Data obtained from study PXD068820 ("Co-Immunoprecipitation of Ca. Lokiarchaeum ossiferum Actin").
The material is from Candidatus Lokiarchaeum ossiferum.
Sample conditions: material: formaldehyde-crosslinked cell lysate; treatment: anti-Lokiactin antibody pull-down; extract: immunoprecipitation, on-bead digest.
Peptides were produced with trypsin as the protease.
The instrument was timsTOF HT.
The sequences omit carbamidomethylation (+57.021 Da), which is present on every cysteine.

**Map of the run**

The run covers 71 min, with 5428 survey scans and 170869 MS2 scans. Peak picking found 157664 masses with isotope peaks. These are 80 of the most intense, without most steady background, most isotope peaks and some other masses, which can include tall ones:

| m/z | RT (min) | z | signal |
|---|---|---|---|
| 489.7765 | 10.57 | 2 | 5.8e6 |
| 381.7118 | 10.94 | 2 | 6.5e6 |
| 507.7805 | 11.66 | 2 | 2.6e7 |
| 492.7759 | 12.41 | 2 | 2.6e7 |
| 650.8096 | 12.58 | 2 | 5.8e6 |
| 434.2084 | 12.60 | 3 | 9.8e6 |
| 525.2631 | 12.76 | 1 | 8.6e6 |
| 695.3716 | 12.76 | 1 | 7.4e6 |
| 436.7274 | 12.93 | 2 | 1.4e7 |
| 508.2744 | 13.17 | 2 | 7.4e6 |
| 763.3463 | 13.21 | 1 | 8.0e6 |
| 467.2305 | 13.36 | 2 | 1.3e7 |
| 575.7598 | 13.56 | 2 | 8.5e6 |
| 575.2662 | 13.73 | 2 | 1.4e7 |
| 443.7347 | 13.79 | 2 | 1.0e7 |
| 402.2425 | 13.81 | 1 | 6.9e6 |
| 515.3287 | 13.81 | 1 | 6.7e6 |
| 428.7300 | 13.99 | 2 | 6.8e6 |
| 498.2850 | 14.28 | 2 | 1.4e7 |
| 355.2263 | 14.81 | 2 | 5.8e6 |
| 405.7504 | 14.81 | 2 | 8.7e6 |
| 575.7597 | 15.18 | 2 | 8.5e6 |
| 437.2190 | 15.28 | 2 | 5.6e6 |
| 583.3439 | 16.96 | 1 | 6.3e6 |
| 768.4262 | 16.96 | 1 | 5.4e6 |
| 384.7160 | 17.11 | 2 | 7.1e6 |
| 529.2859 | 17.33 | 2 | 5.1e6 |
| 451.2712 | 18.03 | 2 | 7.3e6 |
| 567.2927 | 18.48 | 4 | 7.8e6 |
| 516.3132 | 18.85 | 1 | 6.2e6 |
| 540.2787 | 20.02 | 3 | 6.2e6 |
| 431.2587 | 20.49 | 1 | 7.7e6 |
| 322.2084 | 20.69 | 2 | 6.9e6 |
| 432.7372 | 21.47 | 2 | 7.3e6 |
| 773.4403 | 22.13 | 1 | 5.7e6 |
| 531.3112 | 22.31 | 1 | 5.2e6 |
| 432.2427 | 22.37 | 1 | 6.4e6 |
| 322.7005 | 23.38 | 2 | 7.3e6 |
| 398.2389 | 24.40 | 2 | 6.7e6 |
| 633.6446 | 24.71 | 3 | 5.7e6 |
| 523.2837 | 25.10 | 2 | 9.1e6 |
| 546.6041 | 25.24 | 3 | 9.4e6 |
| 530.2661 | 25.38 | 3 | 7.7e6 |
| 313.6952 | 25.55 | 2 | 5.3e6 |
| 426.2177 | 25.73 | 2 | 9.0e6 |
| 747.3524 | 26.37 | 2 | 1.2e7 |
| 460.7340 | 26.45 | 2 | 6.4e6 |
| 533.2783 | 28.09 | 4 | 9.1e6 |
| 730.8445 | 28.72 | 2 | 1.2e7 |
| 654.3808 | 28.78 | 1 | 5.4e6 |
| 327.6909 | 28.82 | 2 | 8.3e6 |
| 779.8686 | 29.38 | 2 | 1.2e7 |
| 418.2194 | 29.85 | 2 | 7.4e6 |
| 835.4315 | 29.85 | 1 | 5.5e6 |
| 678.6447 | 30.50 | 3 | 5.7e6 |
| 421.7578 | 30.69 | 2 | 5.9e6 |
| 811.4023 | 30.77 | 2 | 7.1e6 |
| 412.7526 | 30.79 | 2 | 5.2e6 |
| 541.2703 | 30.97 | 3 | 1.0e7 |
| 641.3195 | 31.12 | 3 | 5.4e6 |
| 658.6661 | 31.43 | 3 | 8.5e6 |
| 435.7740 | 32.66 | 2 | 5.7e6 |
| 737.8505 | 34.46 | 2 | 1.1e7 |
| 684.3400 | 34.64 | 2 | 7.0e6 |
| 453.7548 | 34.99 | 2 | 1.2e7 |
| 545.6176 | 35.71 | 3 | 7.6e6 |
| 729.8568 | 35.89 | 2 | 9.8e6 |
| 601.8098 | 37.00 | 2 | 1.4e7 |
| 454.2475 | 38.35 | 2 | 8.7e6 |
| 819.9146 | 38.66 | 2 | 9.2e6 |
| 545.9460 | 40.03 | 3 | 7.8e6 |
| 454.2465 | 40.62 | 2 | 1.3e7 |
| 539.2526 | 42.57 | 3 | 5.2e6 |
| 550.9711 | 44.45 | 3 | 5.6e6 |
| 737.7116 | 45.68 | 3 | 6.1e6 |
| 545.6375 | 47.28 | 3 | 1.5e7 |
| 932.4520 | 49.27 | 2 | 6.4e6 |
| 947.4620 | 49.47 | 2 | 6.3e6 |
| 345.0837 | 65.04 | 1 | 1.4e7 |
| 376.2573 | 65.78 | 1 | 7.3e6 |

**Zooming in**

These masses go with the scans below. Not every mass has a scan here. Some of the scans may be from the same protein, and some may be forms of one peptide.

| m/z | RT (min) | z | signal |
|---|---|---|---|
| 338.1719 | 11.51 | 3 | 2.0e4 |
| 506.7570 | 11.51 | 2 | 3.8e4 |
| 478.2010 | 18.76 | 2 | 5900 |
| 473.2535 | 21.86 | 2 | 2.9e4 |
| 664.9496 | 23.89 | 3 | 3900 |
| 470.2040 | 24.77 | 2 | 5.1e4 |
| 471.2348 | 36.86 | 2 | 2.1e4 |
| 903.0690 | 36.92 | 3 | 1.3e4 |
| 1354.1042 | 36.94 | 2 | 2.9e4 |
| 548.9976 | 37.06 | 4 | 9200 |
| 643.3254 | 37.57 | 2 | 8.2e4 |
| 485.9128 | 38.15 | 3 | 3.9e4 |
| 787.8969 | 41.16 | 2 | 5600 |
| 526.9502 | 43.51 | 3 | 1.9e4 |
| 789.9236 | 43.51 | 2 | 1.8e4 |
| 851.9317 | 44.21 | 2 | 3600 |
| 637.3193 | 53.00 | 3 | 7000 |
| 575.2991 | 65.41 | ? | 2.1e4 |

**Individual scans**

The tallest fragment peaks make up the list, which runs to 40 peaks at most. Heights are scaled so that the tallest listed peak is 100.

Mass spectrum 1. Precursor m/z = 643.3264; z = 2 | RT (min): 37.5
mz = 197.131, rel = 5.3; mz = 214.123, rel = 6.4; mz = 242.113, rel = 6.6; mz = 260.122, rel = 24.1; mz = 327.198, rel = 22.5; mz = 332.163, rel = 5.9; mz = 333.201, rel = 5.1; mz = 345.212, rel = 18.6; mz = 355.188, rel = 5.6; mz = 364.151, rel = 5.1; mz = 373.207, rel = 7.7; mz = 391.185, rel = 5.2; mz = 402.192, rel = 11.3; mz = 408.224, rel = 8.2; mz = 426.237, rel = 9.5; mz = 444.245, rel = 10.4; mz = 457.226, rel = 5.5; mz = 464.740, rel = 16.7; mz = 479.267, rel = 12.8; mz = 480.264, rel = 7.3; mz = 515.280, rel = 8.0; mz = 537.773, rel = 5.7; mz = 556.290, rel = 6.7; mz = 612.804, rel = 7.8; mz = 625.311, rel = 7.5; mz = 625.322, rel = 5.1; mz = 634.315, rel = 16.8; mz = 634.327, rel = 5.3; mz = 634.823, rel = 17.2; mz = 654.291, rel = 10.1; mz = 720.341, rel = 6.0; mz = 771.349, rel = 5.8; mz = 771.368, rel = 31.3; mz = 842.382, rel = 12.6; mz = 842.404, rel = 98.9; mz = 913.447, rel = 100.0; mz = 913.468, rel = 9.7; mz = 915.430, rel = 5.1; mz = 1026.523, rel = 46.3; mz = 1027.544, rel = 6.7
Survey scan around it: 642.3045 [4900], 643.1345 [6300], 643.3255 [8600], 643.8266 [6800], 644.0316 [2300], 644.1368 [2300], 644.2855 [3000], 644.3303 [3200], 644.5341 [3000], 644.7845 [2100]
Call: TGTIAAEYFANK
P(correct): 90%
Other candidates: none in contention
Marked peaks: 242.113: b_3-H2O; 260.122: b_3; 345.212: a_4; 364.151: internal-AEY; 373.207: b_4; 426.237: b_5-H2O; 444.245: b_5; 457.226: y_8++; 479.267: y_4; 515.280: b_6; 634.315: p-H2O++; 634.823: p-NH3++; 771.368: y_6; 842.404: y_7; 913.447: y_8; 1026.523: y_9

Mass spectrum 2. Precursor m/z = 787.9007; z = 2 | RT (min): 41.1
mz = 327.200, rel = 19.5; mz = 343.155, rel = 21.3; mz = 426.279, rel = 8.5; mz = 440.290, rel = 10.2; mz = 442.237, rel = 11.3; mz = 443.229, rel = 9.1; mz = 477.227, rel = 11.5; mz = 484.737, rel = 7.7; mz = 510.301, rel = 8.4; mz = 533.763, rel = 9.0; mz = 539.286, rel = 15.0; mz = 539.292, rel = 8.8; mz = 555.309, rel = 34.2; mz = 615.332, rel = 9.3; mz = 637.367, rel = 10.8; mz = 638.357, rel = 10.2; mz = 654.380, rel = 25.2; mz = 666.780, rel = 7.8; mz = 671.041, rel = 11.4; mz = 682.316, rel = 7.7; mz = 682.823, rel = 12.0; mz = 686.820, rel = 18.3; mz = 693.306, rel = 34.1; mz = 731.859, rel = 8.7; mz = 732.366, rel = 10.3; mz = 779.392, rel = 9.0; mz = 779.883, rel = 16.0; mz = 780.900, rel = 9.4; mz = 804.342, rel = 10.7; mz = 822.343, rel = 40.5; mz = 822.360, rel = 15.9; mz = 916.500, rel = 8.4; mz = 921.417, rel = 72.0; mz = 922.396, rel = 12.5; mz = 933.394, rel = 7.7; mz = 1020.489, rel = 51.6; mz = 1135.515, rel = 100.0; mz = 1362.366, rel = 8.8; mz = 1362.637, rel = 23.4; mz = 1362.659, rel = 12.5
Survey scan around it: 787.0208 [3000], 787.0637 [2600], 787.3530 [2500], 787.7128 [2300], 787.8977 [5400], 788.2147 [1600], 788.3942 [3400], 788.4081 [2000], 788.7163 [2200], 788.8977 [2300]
Call: LVNLDVVESESQDK
P(correct): 99%
Other candidates: none in contention
Marked peaks: 327.200: b_3; 440.290: b_4; 477.227: y_4; 555.309: b_5; 637.367: b_6-NH3; 654.380: b_6; 693.306: y_6; 779.392: p-NH3++; 804.342: y_7-H2O; 822.343: y_7; 921.417: y_8; 1020.489: y_9; 1135.515: y_10; 1362.637: y_12

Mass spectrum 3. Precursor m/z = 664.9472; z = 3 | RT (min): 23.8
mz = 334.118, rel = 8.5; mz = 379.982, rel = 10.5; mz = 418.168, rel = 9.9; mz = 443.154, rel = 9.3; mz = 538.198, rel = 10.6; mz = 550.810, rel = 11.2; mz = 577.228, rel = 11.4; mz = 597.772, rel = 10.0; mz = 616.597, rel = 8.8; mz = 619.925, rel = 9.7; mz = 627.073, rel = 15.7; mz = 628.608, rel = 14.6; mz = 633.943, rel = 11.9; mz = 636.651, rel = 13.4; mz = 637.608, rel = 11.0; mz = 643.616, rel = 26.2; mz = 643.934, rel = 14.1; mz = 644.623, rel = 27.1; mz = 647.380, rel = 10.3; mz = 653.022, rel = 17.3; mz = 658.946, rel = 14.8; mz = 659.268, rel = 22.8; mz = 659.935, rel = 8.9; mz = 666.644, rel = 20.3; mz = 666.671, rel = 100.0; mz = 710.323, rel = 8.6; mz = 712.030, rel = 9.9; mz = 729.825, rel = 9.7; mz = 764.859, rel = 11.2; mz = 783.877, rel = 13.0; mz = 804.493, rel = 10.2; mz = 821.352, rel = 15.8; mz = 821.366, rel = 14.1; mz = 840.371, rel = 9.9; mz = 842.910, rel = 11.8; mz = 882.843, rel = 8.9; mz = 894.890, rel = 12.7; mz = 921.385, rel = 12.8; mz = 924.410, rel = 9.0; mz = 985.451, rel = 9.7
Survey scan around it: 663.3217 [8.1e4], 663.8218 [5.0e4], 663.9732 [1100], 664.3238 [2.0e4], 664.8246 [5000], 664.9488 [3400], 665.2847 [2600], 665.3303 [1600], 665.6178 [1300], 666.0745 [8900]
Call: M(ox)GFNADERSESATSESMK
P(correct): 60%
Other candidates: anything else (40%)
Marked peaks: 334.118: b_3-H2O; 577.228: b_10++; 597.772: y_11-H2O++; 643.616: p-CH4SO+++; 658.946: p-H2O+++; 659.268: p-NH3+++; 821.352: y_15++; 840.371: y_8; 894.890: y_16++

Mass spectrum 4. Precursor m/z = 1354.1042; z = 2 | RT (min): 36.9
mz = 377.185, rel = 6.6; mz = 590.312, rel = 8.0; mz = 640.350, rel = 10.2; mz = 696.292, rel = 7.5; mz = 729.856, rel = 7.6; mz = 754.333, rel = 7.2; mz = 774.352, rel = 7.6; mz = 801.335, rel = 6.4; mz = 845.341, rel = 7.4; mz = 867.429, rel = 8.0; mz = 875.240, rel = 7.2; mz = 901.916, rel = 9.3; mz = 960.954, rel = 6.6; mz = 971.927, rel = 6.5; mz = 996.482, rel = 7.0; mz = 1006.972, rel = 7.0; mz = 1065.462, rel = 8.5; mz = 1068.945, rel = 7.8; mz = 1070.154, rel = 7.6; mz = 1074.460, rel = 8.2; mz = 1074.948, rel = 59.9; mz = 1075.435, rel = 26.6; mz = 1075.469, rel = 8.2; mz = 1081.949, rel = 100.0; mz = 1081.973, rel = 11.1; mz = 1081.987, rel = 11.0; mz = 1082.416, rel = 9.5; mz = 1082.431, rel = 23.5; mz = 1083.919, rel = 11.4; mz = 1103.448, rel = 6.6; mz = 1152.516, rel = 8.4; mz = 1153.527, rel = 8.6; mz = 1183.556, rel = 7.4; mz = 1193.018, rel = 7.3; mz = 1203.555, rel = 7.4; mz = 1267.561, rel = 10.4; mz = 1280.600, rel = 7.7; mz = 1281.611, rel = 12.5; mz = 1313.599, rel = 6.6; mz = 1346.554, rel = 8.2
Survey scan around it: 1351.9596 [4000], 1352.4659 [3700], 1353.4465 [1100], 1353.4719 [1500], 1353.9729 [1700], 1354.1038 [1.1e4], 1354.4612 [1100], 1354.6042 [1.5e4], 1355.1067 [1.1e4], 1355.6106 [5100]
Call: SSQTSTISYQDNDPSTAGIETYDAR
P(correct): 60%
Other candidates: anything else (40%)
Marked peaks: 754.333: y_6; 774.352: b_8-H2O; 1152.516: y_21++; 1183.556: y_11; 1280.600: y_12

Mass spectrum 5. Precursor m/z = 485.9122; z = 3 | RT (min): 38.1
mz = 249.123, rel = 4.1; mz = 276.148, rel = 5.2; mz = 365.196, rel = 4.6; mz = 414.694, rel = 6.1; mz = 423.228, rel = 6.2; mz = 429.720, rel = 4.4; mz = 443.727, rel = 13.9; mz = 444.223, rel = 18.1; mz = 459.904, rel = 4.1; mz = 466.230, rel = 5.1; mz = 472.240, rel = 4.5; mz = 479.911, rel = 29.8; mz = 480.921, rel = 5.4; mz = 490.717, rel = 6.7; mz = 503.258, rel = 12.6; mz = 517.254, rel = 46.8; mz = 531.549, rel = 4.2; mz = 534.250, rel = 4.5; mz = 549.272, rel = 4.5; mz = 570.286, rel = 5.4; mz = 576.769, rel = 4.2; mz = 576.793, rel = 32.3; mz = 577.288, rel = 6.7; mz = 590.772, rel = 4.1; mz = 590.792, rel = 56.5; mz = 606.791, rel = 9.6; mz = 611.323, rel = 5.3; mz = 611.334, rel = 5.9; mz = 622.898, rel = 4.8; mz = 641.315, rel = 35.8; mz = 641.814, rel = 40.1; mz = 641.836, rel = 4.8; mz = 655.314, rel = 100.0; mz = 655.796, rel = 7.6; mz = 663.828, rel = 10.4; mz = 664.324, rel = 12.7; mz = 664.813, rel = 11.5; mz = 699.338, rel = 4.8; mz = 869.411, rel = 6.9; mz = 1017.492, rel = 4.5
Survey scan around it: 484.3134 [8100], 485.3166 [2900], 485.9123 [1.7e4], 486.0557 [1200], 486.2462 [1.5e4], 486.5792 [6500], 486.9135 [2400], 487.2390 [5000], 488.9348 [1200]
Call: SRDRLEEFFEK
P(correct): 99%
Other candidates: none in contention
Marked peaks: 414.694: y_6++; 423.228: y_3; 443.727: b_7++; 479.911: p-H2O+++; 517.254: b_8++; 570.286: y_4; 590.792: b_9++; 606.791: y_9++; 611.323: b_5-NH3; 655.314: b_10++; 699.338: y_5; 869.411: b_7-NH3

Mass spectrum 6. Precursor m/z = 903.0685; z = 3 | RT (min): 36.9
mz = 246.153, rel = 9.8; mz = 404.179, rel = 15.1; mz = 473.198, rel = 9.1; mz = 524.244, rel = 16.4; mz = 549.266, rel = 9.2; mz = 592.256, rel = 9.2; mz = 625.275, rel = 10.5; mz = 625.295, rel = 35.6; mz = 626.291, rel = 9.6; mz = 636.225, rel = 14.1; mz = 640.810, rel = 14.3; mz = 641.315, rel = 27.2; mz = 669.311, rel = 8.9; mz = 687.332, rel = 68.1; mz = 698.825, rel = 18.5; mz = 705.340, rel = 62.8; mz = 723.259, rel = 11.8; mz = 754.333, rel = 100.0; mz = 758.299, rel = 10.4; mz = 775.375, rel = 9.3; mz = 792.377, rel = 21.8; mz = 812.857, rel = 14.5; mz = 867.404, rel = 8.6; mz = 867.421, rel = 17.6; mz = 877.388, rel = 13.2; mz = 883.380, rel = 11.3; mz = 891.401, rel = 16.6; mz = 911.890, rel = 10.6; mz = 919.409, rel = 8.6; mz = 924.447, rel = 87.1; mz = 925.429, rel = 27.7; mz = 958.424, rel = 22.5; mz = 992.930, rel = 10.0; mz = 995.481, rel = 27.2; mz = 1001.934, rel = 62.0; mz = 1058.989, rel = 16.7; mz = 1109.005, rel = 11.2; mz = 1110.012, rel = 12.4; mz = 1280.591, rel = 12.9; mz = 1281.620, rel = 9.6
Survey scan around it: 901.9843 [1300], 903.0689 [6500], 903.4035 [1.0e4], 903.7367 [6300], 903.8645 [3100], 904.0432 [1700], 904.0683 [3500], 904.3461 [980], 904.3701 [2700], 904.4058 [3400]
Call: SSQTSTISYQDNDPSTAGIETYDAR
P(correct): 99%
Other candidates: none in contention
Marked peaks: 246.153: y_2; 404.179: b_4; 473.198: b_5-H2O; 524.244: y_4; 592.256: b_6; 625.295: y_5; 640.810: y_12++; 687.332: b_7-H2O; 705.340: b_7; 754.333: y_6; 792.377: b_8; 812.857: y_15++; 867.421: y_7; 924.447: y_8; 958.424: y_17++; 992.930: y_18-H2O++; 995.481: y_9; 1001.934: y_18++; 1109.005: y_20++; 1280.591: y_12

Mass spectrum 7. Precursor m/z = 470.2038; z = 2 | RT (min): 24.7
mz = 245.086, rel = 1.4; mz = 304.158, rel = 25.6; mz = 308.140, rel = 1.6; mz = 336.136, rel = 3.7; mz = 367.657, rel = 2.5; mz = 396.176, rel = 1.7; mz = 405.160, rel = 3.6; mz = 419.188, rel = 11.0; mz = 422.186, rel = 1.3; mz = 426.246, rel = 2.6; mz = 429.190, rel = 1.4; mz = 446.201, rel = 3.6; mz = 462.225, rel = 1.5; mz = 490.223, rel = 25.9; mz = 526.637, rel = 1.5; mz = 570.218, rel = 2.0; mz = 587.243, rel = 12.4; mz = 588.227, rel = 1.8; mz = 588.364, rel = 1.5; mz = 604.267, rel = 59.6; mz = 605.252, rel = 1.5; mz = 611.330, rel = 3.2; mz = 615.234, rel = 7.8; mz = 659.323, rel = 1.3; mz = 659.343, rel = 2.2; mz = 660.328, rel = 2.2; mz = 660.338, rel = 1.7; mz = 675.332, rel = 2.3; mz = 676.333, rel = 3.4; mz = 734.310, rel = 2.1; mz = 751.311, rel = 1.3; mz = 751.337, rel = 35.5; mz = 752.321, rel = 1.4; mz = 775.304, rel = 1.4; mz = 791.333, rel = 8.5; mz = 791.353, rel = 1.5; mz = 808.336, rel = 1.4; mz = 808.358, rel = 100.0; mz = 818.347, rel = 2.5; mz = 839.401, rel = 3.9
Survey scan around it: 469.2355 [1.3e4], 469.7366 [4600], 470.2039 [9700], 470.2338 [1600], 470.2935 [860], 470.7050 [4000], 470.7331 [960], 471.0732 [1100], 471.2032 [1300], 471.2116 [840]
Call: MGFNADER
P(correct): 99%
Other candidates: none in contention
Marked peaks: 304.158: y_2; 308.140: a_3; 336.136: b_3; 367.657: y_6-NH3++; 419.188: y_3; 490.223: y_4; 587.243: y_5-NH3; 604.267: y_5; 734.310: y_6-NH3; 751.337: y_6; 791.333: y_7-NH3; 808.358: y_7

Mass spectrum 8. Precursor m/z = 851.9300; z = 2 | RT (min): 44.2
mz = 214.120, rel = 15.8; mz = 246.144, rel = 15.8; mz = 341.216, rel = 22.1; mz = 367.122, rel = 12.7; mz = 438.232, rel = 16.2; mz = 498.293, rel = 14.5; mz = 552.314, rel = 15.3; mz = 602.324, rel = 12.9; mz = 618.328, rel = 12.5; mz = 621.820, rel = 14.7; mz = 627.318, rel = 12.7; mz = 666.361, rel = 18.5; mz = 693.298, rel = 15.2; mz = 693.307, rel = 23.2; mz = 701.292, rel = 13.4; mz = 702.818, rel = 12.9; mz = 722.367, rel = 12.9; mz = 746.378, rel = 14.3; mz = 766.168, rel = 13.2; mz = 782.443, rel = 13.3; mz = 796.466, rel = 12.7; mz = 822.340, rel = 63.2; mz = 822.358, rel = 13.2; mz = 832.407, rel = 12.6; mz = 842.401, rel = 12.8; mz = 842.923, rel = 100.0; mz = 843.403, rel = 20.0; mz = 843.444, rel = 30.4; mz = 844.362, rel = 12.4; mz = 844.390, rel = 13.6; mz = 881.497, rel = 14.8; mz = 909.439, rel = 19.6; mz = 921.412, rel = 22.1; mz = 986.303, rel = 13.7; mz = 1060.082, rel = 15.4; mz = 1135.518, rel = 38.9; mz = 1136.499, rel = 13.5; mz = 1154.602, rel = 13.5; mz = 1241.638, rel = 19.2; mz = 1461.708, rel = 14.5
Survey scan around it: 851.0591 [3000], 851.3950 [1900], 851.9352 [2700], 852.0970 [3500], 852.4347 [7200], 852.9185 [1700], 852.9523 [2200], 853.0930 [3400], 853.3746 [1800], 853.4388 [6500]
Relative to scan 2, the neutral mass is about 128.06 Da heavier. The peaks in common include scan 2's y_6, y_7, y_8 and y_10. Shifted by that mass: scan 2's b_6 to 782.443 (b_7 here).
Call: QLVNLDVVESESQDK
P(correct): 75%
Other candidates: anything else (25%)
Marked peaks: 214.120: internal-VN; 341.216: b_3; 438.232: b_4-NH3; 693.307: y_6; 782.443: b_7; 822.340: y_7; 842.923: p-H2O++; 843.403: p-NH3++; 881.497: b_8; 921.412: y_8; 1135.518: y_10; 1461.708: y_13

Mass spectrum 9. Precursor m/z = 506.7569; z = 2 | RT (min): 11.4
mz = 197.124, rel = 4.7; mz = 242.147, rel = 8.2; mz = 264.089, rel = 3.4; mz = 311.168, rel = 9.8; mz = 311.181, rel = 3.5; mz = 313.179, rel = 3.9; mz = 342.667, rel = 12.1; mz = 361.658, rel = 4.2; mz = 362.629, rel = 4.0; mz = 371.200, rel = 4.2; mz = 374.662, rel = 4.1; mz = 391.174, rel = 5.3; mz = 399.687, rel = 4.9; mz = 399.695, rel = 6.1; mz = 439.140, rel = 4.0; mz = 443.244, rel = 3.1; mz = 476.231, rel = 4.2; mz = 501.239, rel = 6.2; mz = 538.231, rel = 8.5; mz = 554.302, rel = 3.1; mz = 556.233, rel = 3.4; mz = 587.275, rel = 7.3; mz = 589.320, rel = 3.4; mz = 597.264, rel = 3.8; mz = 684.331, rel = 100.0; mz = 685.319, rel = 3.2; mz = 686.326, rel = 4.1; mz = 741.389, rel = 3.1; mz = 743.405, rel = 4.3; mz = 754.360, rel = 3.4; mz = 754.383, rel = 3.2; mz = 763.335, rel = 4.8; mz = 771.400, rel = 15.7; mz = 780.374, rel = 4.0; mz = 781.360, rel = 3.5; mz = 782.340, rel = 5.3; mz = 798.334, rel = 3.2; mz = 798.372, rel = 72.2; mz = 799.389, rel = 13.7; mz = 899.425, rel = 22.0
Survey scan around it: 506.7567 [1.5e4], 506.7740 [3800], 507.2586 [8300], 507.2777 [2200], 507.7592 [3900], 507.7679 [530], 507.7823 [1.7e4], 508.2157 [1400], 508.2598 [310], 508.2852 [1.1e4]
Call: ITNPSESHK
P(correct): 99%
Other candidates: none in contention
Marked peaks: 311.168: b_3-H2O; 342.667: y_6++; 371.200: y_3; 391.174: y_7-NH3++; 399.695: y_7++; 587.275: y_5; 684.331: y_6; 780.374: y_7-H2O; 781.360: y_7-NH3; 798.372: y_7; 899.425: y_8

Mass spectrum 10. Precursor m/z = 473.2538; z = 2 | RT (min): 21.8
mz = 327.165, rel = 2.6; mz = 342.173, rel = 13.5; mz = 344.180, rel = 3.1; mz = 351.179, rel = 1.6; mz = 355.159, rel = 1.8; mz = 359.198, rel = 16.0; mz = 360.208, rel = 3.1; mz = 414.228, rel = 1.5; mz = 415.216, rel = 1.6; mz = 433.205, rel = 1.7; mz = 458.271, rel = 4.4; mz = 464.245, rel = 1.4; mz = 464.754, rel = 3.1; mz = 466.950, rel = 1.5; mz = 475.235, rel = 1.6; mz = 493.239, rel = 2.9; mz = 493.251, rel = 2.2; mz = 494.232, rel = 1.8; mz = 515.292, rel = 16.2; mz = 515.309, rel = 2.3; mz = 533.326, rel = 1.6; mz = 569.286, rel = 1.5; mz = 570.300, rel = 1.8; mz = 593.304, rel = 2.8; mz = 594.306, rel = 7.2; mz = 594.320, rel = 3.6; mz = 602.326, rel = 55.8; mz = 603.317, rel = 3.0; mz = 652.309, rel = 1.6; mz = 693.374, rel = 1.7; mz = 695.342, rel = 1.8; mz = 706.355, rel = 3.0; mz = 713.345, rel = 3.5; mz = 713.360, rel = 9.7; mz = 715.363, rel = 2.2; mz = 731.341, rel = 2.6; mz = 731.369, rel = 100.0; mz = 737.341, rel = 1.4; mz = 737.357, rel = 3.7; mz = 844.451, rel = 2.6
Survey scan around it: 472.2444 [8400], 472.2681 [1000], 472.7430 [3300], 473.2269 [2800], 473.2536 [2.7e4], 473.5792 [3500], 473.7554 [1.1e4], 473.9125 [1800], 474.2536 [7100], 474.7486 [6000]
Call: TLESGVPSR
P(correct): 99%
Other candidates: none in contention
Marked peaks: 342.173: y_3-NH3; 344.180: b_3; 359.198: y_3; 458.271: y_4; 464.245: p-H2O++; 515.292: y_5; 569.286: b_6-H2O; 602.326: y_6; 713.360: y_7-H2O; 731.369: y_7; 844.451: y_8

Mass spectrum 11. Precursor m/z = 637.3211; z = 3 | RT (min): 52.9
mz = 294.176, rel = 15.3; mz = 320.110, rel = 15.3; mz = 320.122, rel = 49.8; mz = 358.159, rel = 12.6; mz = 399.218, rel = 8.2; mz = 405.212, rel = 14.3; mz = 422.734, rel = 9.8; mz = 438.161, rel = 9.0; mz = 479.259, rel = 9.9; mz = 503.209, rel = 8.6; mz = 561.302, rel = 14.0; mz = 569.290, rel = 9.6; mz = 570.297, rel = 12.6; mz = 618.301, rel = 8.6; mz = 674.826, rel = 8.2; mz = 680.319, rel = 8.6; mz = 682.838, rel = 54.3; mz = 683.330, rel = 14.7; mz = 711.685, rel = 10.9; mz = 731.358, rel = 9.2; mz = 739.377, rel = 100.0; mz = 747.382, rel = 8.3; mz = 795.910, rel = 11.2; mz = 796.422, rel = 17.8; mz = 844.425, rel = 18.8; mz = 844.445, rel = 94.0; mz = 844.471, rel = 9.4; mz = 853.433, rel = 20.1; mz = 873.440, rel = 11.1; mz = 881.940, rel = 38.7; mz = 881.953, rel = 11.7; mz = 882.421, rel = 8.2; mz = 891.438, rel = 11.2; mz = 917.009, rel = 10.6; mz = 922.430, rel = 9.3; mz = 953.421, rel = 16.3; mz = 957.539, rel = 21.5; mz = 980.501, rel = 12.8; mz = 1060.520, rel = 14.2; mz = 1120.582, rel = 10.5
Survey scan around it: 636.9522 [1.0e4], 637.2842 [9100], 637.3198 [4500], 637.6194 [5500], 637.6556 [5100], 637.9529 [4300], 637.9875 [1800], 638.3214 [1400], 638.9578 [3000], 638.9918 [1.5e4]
Call: FGDLIEDYLPKDDIEK
P(correct): 99%
Other candidates: none in contention
Marked peaks: 320.122: b_3; 358.159: internal-IED; 479.259: y_8++; 569.290: y_14+++; 618.301: y_10++; 682.838: y_11++; 739.377: y_12++; 747.382: y_6; 795.910: y_13++; 844.425: y_14-H2O++; 844.445: y_7; 853.433: y_14++; 873.440: y_15-NH3++; 881.940: y_15++; 882.421: b_15++; 953.421: b_8; 957.539: y_8; 1120.582: y_9

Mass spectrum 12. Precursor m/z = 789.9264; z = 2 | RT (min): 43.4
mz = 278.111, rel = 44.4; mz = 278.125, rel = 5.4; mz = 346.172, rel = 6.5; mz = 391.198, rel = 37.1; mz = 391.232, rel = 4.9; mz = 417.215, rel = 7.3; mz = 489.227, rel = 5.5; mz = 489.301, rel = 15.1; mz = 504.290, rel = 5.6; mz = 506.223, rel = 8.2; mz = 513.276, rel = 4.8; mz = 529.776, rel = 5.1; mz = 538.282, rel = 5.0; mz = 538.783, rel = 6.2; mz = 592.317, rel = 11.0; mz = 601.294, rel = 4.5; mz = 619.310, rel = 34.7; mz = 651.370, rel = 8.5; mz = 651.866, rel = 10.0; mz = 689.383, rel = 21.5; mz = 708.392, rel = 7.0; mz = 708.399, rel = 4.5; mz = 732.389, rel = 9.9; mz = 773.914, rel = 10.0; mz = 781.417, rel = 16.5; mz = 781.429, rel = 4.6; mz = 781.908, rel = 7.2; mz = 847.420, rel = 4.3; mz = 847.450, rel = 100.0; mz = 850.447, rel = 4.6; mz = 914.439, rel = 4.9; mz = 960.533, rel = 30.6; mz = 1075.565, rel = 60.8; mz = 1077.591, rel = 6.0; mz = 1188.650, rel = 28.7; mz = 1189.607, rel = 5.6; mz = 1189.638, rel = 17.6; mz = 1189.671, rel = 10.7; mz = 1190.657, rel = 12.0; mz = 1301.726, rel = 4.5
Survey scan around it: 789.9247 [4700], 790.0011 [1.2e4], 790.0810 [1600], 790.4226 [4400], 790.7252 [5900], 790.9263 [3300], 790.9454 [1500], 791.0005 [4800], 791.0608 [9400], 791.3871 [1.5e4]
Call: YNIIDIGTAEVDKK
P(correct): 99%
Other candidates: none in contention
Marked peaks: 278.111: b_2; 391.198: b_3; 489.301: y_4; 504.290: b_4; 529.776: y_10-NH3++; 538.282: y_10++; 538.783: y_10++ M+1; 601.294: b_5-H2O; 619.310: b_5; 651.370: y_12++; 651.866: y_12++ M+1; 689.383: y_6; 708.392: y_13++; 732.389: b_6; 781.417: p-NH3++; 847.450: y_8; 960.533: y_9; 1075.565: y_10; 1188.650: y_11; 1189.607: b_11; 1301.726: y_12

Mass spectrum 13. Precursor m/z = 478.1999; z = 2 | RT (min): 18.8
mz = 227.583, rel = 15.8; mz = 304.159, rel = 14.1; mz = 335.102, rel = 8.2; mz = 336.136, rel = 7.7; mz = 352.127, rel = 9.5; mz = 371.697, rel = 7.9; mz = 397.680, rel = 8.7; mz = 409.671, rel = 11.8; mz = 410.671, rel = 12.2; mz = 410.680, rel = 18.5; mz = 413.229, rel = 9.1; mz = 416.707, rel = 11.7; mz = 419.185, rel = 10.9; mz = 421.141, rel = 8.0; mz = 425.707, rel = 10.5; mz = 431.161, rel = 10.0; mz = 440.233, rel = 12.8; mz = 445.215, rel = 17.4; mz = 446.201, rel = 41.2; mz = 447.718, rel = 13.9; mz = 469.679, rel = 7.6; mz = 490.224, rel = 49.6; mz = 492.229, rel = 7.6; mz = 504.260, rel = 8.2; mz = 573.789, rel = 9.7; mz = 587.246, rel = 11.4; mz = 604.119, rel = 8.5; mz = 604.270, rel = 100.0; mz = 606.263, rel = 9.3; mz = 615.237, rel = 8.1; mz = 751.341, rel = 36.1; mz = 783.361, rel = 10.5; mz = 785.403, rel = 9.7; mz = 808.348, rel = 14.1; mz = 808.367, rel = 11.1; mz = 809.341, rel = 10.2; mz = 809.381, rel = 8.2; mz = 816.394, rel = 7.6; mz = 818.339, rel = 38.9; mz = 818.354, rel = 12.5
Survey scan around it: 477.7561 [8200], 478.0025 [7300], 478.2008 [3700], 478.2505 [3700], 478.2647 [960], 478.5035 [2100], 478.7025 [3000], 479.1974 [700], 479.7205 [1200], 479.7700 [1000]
Relative to scan 7, this peptide measures about 15.99 Da heavier. Shared peaks include that scan's y_2, y_3, y_4, y_5, y_6 and y_7. Moved by the same mass: that scan's b_3 to 352.127.
Call: M(ox)GFNADER
P(correct): 99%
Other candidates: none in contention
Marked peaks: 304.159: y_2; 352.127: b_3; 419.185: y_3; 446.201: p-CH4SO++; 469.679: p-NH3++; 490.224: y_4; 587.246: y_5-NH3; 604.270: y_5; 751.341: y_6; 808.367: y_7

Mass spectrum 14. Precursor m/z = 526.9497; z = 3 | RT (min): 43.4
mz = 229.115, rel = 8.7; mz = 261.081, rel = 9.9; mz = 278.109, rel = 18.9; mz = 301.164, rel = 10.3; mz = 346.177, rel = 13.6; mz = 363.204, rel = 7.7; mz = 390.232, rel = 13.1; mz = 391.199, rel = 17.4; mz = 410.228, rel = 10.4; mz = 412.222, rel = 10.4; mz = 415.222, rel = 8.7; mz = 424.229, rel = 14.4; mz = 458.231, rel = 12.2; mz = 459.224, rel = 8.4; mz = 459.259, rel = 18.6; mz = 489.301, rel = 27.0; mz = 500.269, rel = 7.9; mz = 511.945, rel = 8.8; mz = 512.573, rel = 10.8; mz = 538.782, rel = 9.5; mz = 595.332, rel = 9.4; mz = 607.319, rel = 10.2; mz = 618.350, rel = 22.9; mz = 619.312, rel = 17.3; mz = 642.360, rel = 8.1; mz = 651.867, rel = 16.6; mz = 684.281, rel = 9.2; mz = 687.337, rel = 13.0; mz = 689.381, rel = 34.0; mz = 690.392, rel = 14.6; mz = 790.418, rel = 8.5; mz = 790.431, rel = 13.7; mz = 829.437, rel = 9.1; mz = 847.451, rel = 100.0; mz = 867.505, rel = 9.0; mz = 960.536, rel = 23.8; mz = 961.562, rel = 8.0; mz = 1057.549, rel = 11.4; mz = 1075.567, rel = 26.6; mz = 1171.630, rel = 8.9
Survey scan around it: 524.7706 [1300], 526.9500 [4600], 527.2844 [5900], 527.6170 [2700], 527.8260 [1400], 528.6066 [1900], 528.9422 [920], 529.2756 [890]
The same neutral mass as scan 12, in a different charge state and at about the same time. Recurring here: scan 12's b_2, b_3, b_5, y_4, y_6, y_8, y_9 and y_10.
Call: YNIIDIGTAEVDKK
P(correct): 99%
Other candidates: none in contention
Marked peaks: 278.109: b_2; 301.164: y_5-NH3++; 363.204: a_3; 390.232: y_3; 391.199: b_3; 415.222: y_8-H2O++; 424.229: y_8++; 489.301: y_4; 618.350: y_5; 619.312: b_5; 642.360: y_12-H2O++; 689.381: y_6; 790.431: y_7; 829.437: y_8-H2O; 847.451: y_8; 960.536: y_9; 1057.549: y_10-H2O; 1075.567: y_10; 1171.630: y_11-NH3

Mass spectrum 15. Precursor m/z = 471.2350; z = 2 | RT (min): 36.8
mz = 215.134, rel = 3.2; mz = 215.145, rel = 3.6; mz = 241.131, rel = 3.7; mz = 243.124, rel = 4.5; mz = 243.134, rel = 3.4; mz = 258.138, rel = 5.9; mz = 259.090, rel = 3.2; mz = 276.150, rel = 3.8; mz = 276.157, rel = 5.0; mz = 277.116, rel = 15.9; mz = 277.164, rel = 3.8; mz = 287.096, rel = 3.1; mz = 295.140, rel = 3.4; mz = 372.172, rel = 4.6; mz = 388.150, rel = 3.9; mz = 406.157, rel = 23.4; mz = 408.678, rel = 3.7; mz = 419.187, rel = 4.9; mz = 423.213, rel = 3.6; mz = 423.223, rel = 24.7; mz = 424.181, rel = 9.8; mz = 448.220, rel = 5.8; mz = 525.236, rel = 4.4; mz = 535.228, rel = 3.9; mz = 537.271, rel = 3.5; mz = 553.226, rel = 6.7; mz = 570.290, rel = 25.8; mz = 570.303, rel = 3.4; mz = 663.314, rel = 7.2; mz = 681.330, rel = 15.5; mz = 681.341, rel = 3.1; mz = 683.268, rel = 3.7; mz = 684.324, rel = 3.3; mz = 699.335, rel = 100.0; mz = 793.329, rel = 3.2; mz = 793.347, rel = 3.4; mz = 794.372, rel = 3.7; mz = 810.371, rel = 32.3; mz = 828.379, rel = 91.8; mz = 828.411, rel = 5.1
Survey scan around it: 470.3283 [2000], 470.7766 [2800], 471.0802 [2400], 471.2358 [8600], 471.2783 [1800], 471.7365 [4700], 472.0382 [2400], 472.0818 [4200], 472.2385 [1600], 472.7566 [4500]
Compared with scan 5, the neutral mass is about 514.26 Da lighter. The peaks in common include that scan's y_3, y_4 and y_5.
Call: LEEFFEK
P(correct): 99%
Other candidates: none in contention
Marked peaks: 243.134: b_2; 259.090: internal-EE; 276.157: y_2; 277.116: internal-EF; 372.172: b_3; 423.223: y_3; 553.226: internal-EEFF; 570.290: y_4; 681.330: y_5-H2O; 699.335: y_5; 810.371: y_6-H2O; 828.379: y_6

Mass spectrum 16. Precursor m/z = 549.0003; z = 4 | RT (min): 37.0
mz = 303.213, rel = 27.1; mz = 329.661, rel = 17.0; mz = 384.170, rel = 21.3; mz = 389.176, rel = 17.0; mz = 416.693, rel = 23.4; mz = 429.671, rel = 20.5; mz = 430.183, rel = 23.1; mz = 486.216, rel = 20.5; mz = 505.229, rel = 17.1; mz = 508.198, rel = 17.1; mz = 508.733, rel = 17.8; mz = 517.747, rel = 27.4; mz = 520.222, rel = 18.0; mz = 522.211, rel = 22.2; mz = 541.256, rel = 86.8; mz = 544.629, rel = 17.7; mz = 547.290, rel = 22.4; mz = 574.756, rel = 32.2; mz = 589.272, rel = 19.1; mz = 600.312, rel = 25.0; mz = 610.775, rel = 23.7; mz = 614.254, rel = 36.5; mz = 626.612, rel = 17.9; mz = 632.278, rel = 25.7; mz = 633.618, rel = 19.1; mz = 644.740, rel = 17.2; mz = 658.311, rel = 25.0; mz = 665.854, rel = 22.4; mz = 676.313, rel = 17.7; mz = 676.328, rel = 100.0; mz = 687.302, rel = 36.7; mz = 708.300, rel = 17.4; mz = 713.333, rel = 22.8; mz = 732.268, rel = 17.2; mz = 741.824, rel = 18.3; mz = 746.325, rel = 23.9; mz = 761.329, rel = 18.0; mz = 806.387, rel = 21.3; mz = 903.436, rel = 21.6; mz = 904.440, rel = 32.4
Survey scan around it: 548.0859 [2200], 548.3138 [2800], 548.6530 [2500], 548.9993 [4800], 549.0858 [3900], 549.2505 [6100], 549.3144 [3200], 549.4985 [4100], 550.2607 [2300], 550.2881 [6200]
Call: VEAHFEFNADEDIEEDRK
P(correct): 90%
Other candidates: none in contention
Marked peaks: 303.213: y_2; 329.661: y_5-H2O++; 508.733: y_8-NH3++; 547.290: y_4; 574.756: y_9++; 658.311: y_5-H2O; 676.328: y_5; 713.333: b_6; 904.440: y_7

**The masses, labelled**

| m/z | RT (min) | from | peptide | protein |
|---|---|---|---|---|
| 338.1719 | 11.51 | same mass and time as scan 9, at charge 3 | ITNPSESHK | DUF11 domain-containing protein (A0ABY6HWE5) |
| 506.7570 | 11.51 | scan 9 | ITNPSESHK | DUF11 domain-containing protein (A0ABY6HWE5) |
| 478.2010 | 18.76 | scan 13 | M(ox)GFNADER | DUF11 domain-containing protein (A0ABY6HWE5) |
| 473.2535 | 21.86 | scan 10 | TLESGVPSR | - |
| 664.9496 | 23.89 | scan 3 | M(ox)GFNADERSESATSESMK (uncertain) | DUF11 domain-containing protein (A0ABY6HWE5), if the peptide is right |
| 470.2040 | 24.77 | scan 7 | MGFNADER | DUF11 domain-containing protein (A0ABY6HWE5) |
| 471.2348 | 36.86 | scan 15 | LEEFFEK | DUF11 domain-containing protein (A0ABY6HWE5) |
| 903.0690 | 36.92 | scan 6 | SSQTSTISYQDNDPSTAGIETYDAR | DUF11 domain-containing protein (A0ABY6HWE5) |
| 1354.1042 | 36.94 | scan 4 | SSQTSTISYQDNDPSTAGIETYDAR (uncertain) | DUF11 domain-containing protein (A0ABY6HWE5), if the peptide is right |
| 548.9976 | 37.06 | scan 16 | VEAHFEFNADEDIEEDRK | DUF11 domain-containing protein (A0ABY6HWE5) |
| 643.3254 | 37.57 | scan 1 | TGTIAAEYFANK | DUF11 domain-containing protein (A0ABY6HWE5) |
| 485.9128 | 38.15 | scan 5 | SRDRLEEFFEK | DUF11 domain-containing protein (A0ABY6HWE5) |
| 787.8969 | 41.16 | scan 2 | LVNLDVVESESQDK | DUF11 domain-containing protein (A0ABY6HWE5) |
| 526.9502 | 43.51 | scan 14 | YNIIDIGTAEVDKK | DUF11 domain-containing protein (A0ABY6HWE5) |
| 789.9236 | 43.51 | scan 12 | YNIIDIGTAEVDKK | DUF11 domain-containing protein (A0ABY6HWE5) |
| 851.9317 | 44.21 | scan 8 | QLVNLDVVESESQDK (uncertain) | DUF11 domain-containing protein (A0ABY6HWE5), if the peptide is right |
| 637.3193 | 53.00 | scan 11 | FGDLIEDYLPKDDIEK | DUF11 domain-containing protein (A0ABY6HWE5) |
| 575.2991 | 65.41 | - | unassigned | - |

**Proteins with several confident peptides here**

- Scans 1, 2, 5, 6, 7, 9, 11, 12, 13, 14, 15 and 16: 10 peptides of DUF11 domain-containing protein (NEF87_004105, A0ABY6HWE5). These scans cover residues 5-18, 35-50, 65-75, 89-96, 109-133, 161-178, 185-193, 345-356 and 404-417 of its 764 residues. Scans 3, 4 and 8 may belong here too.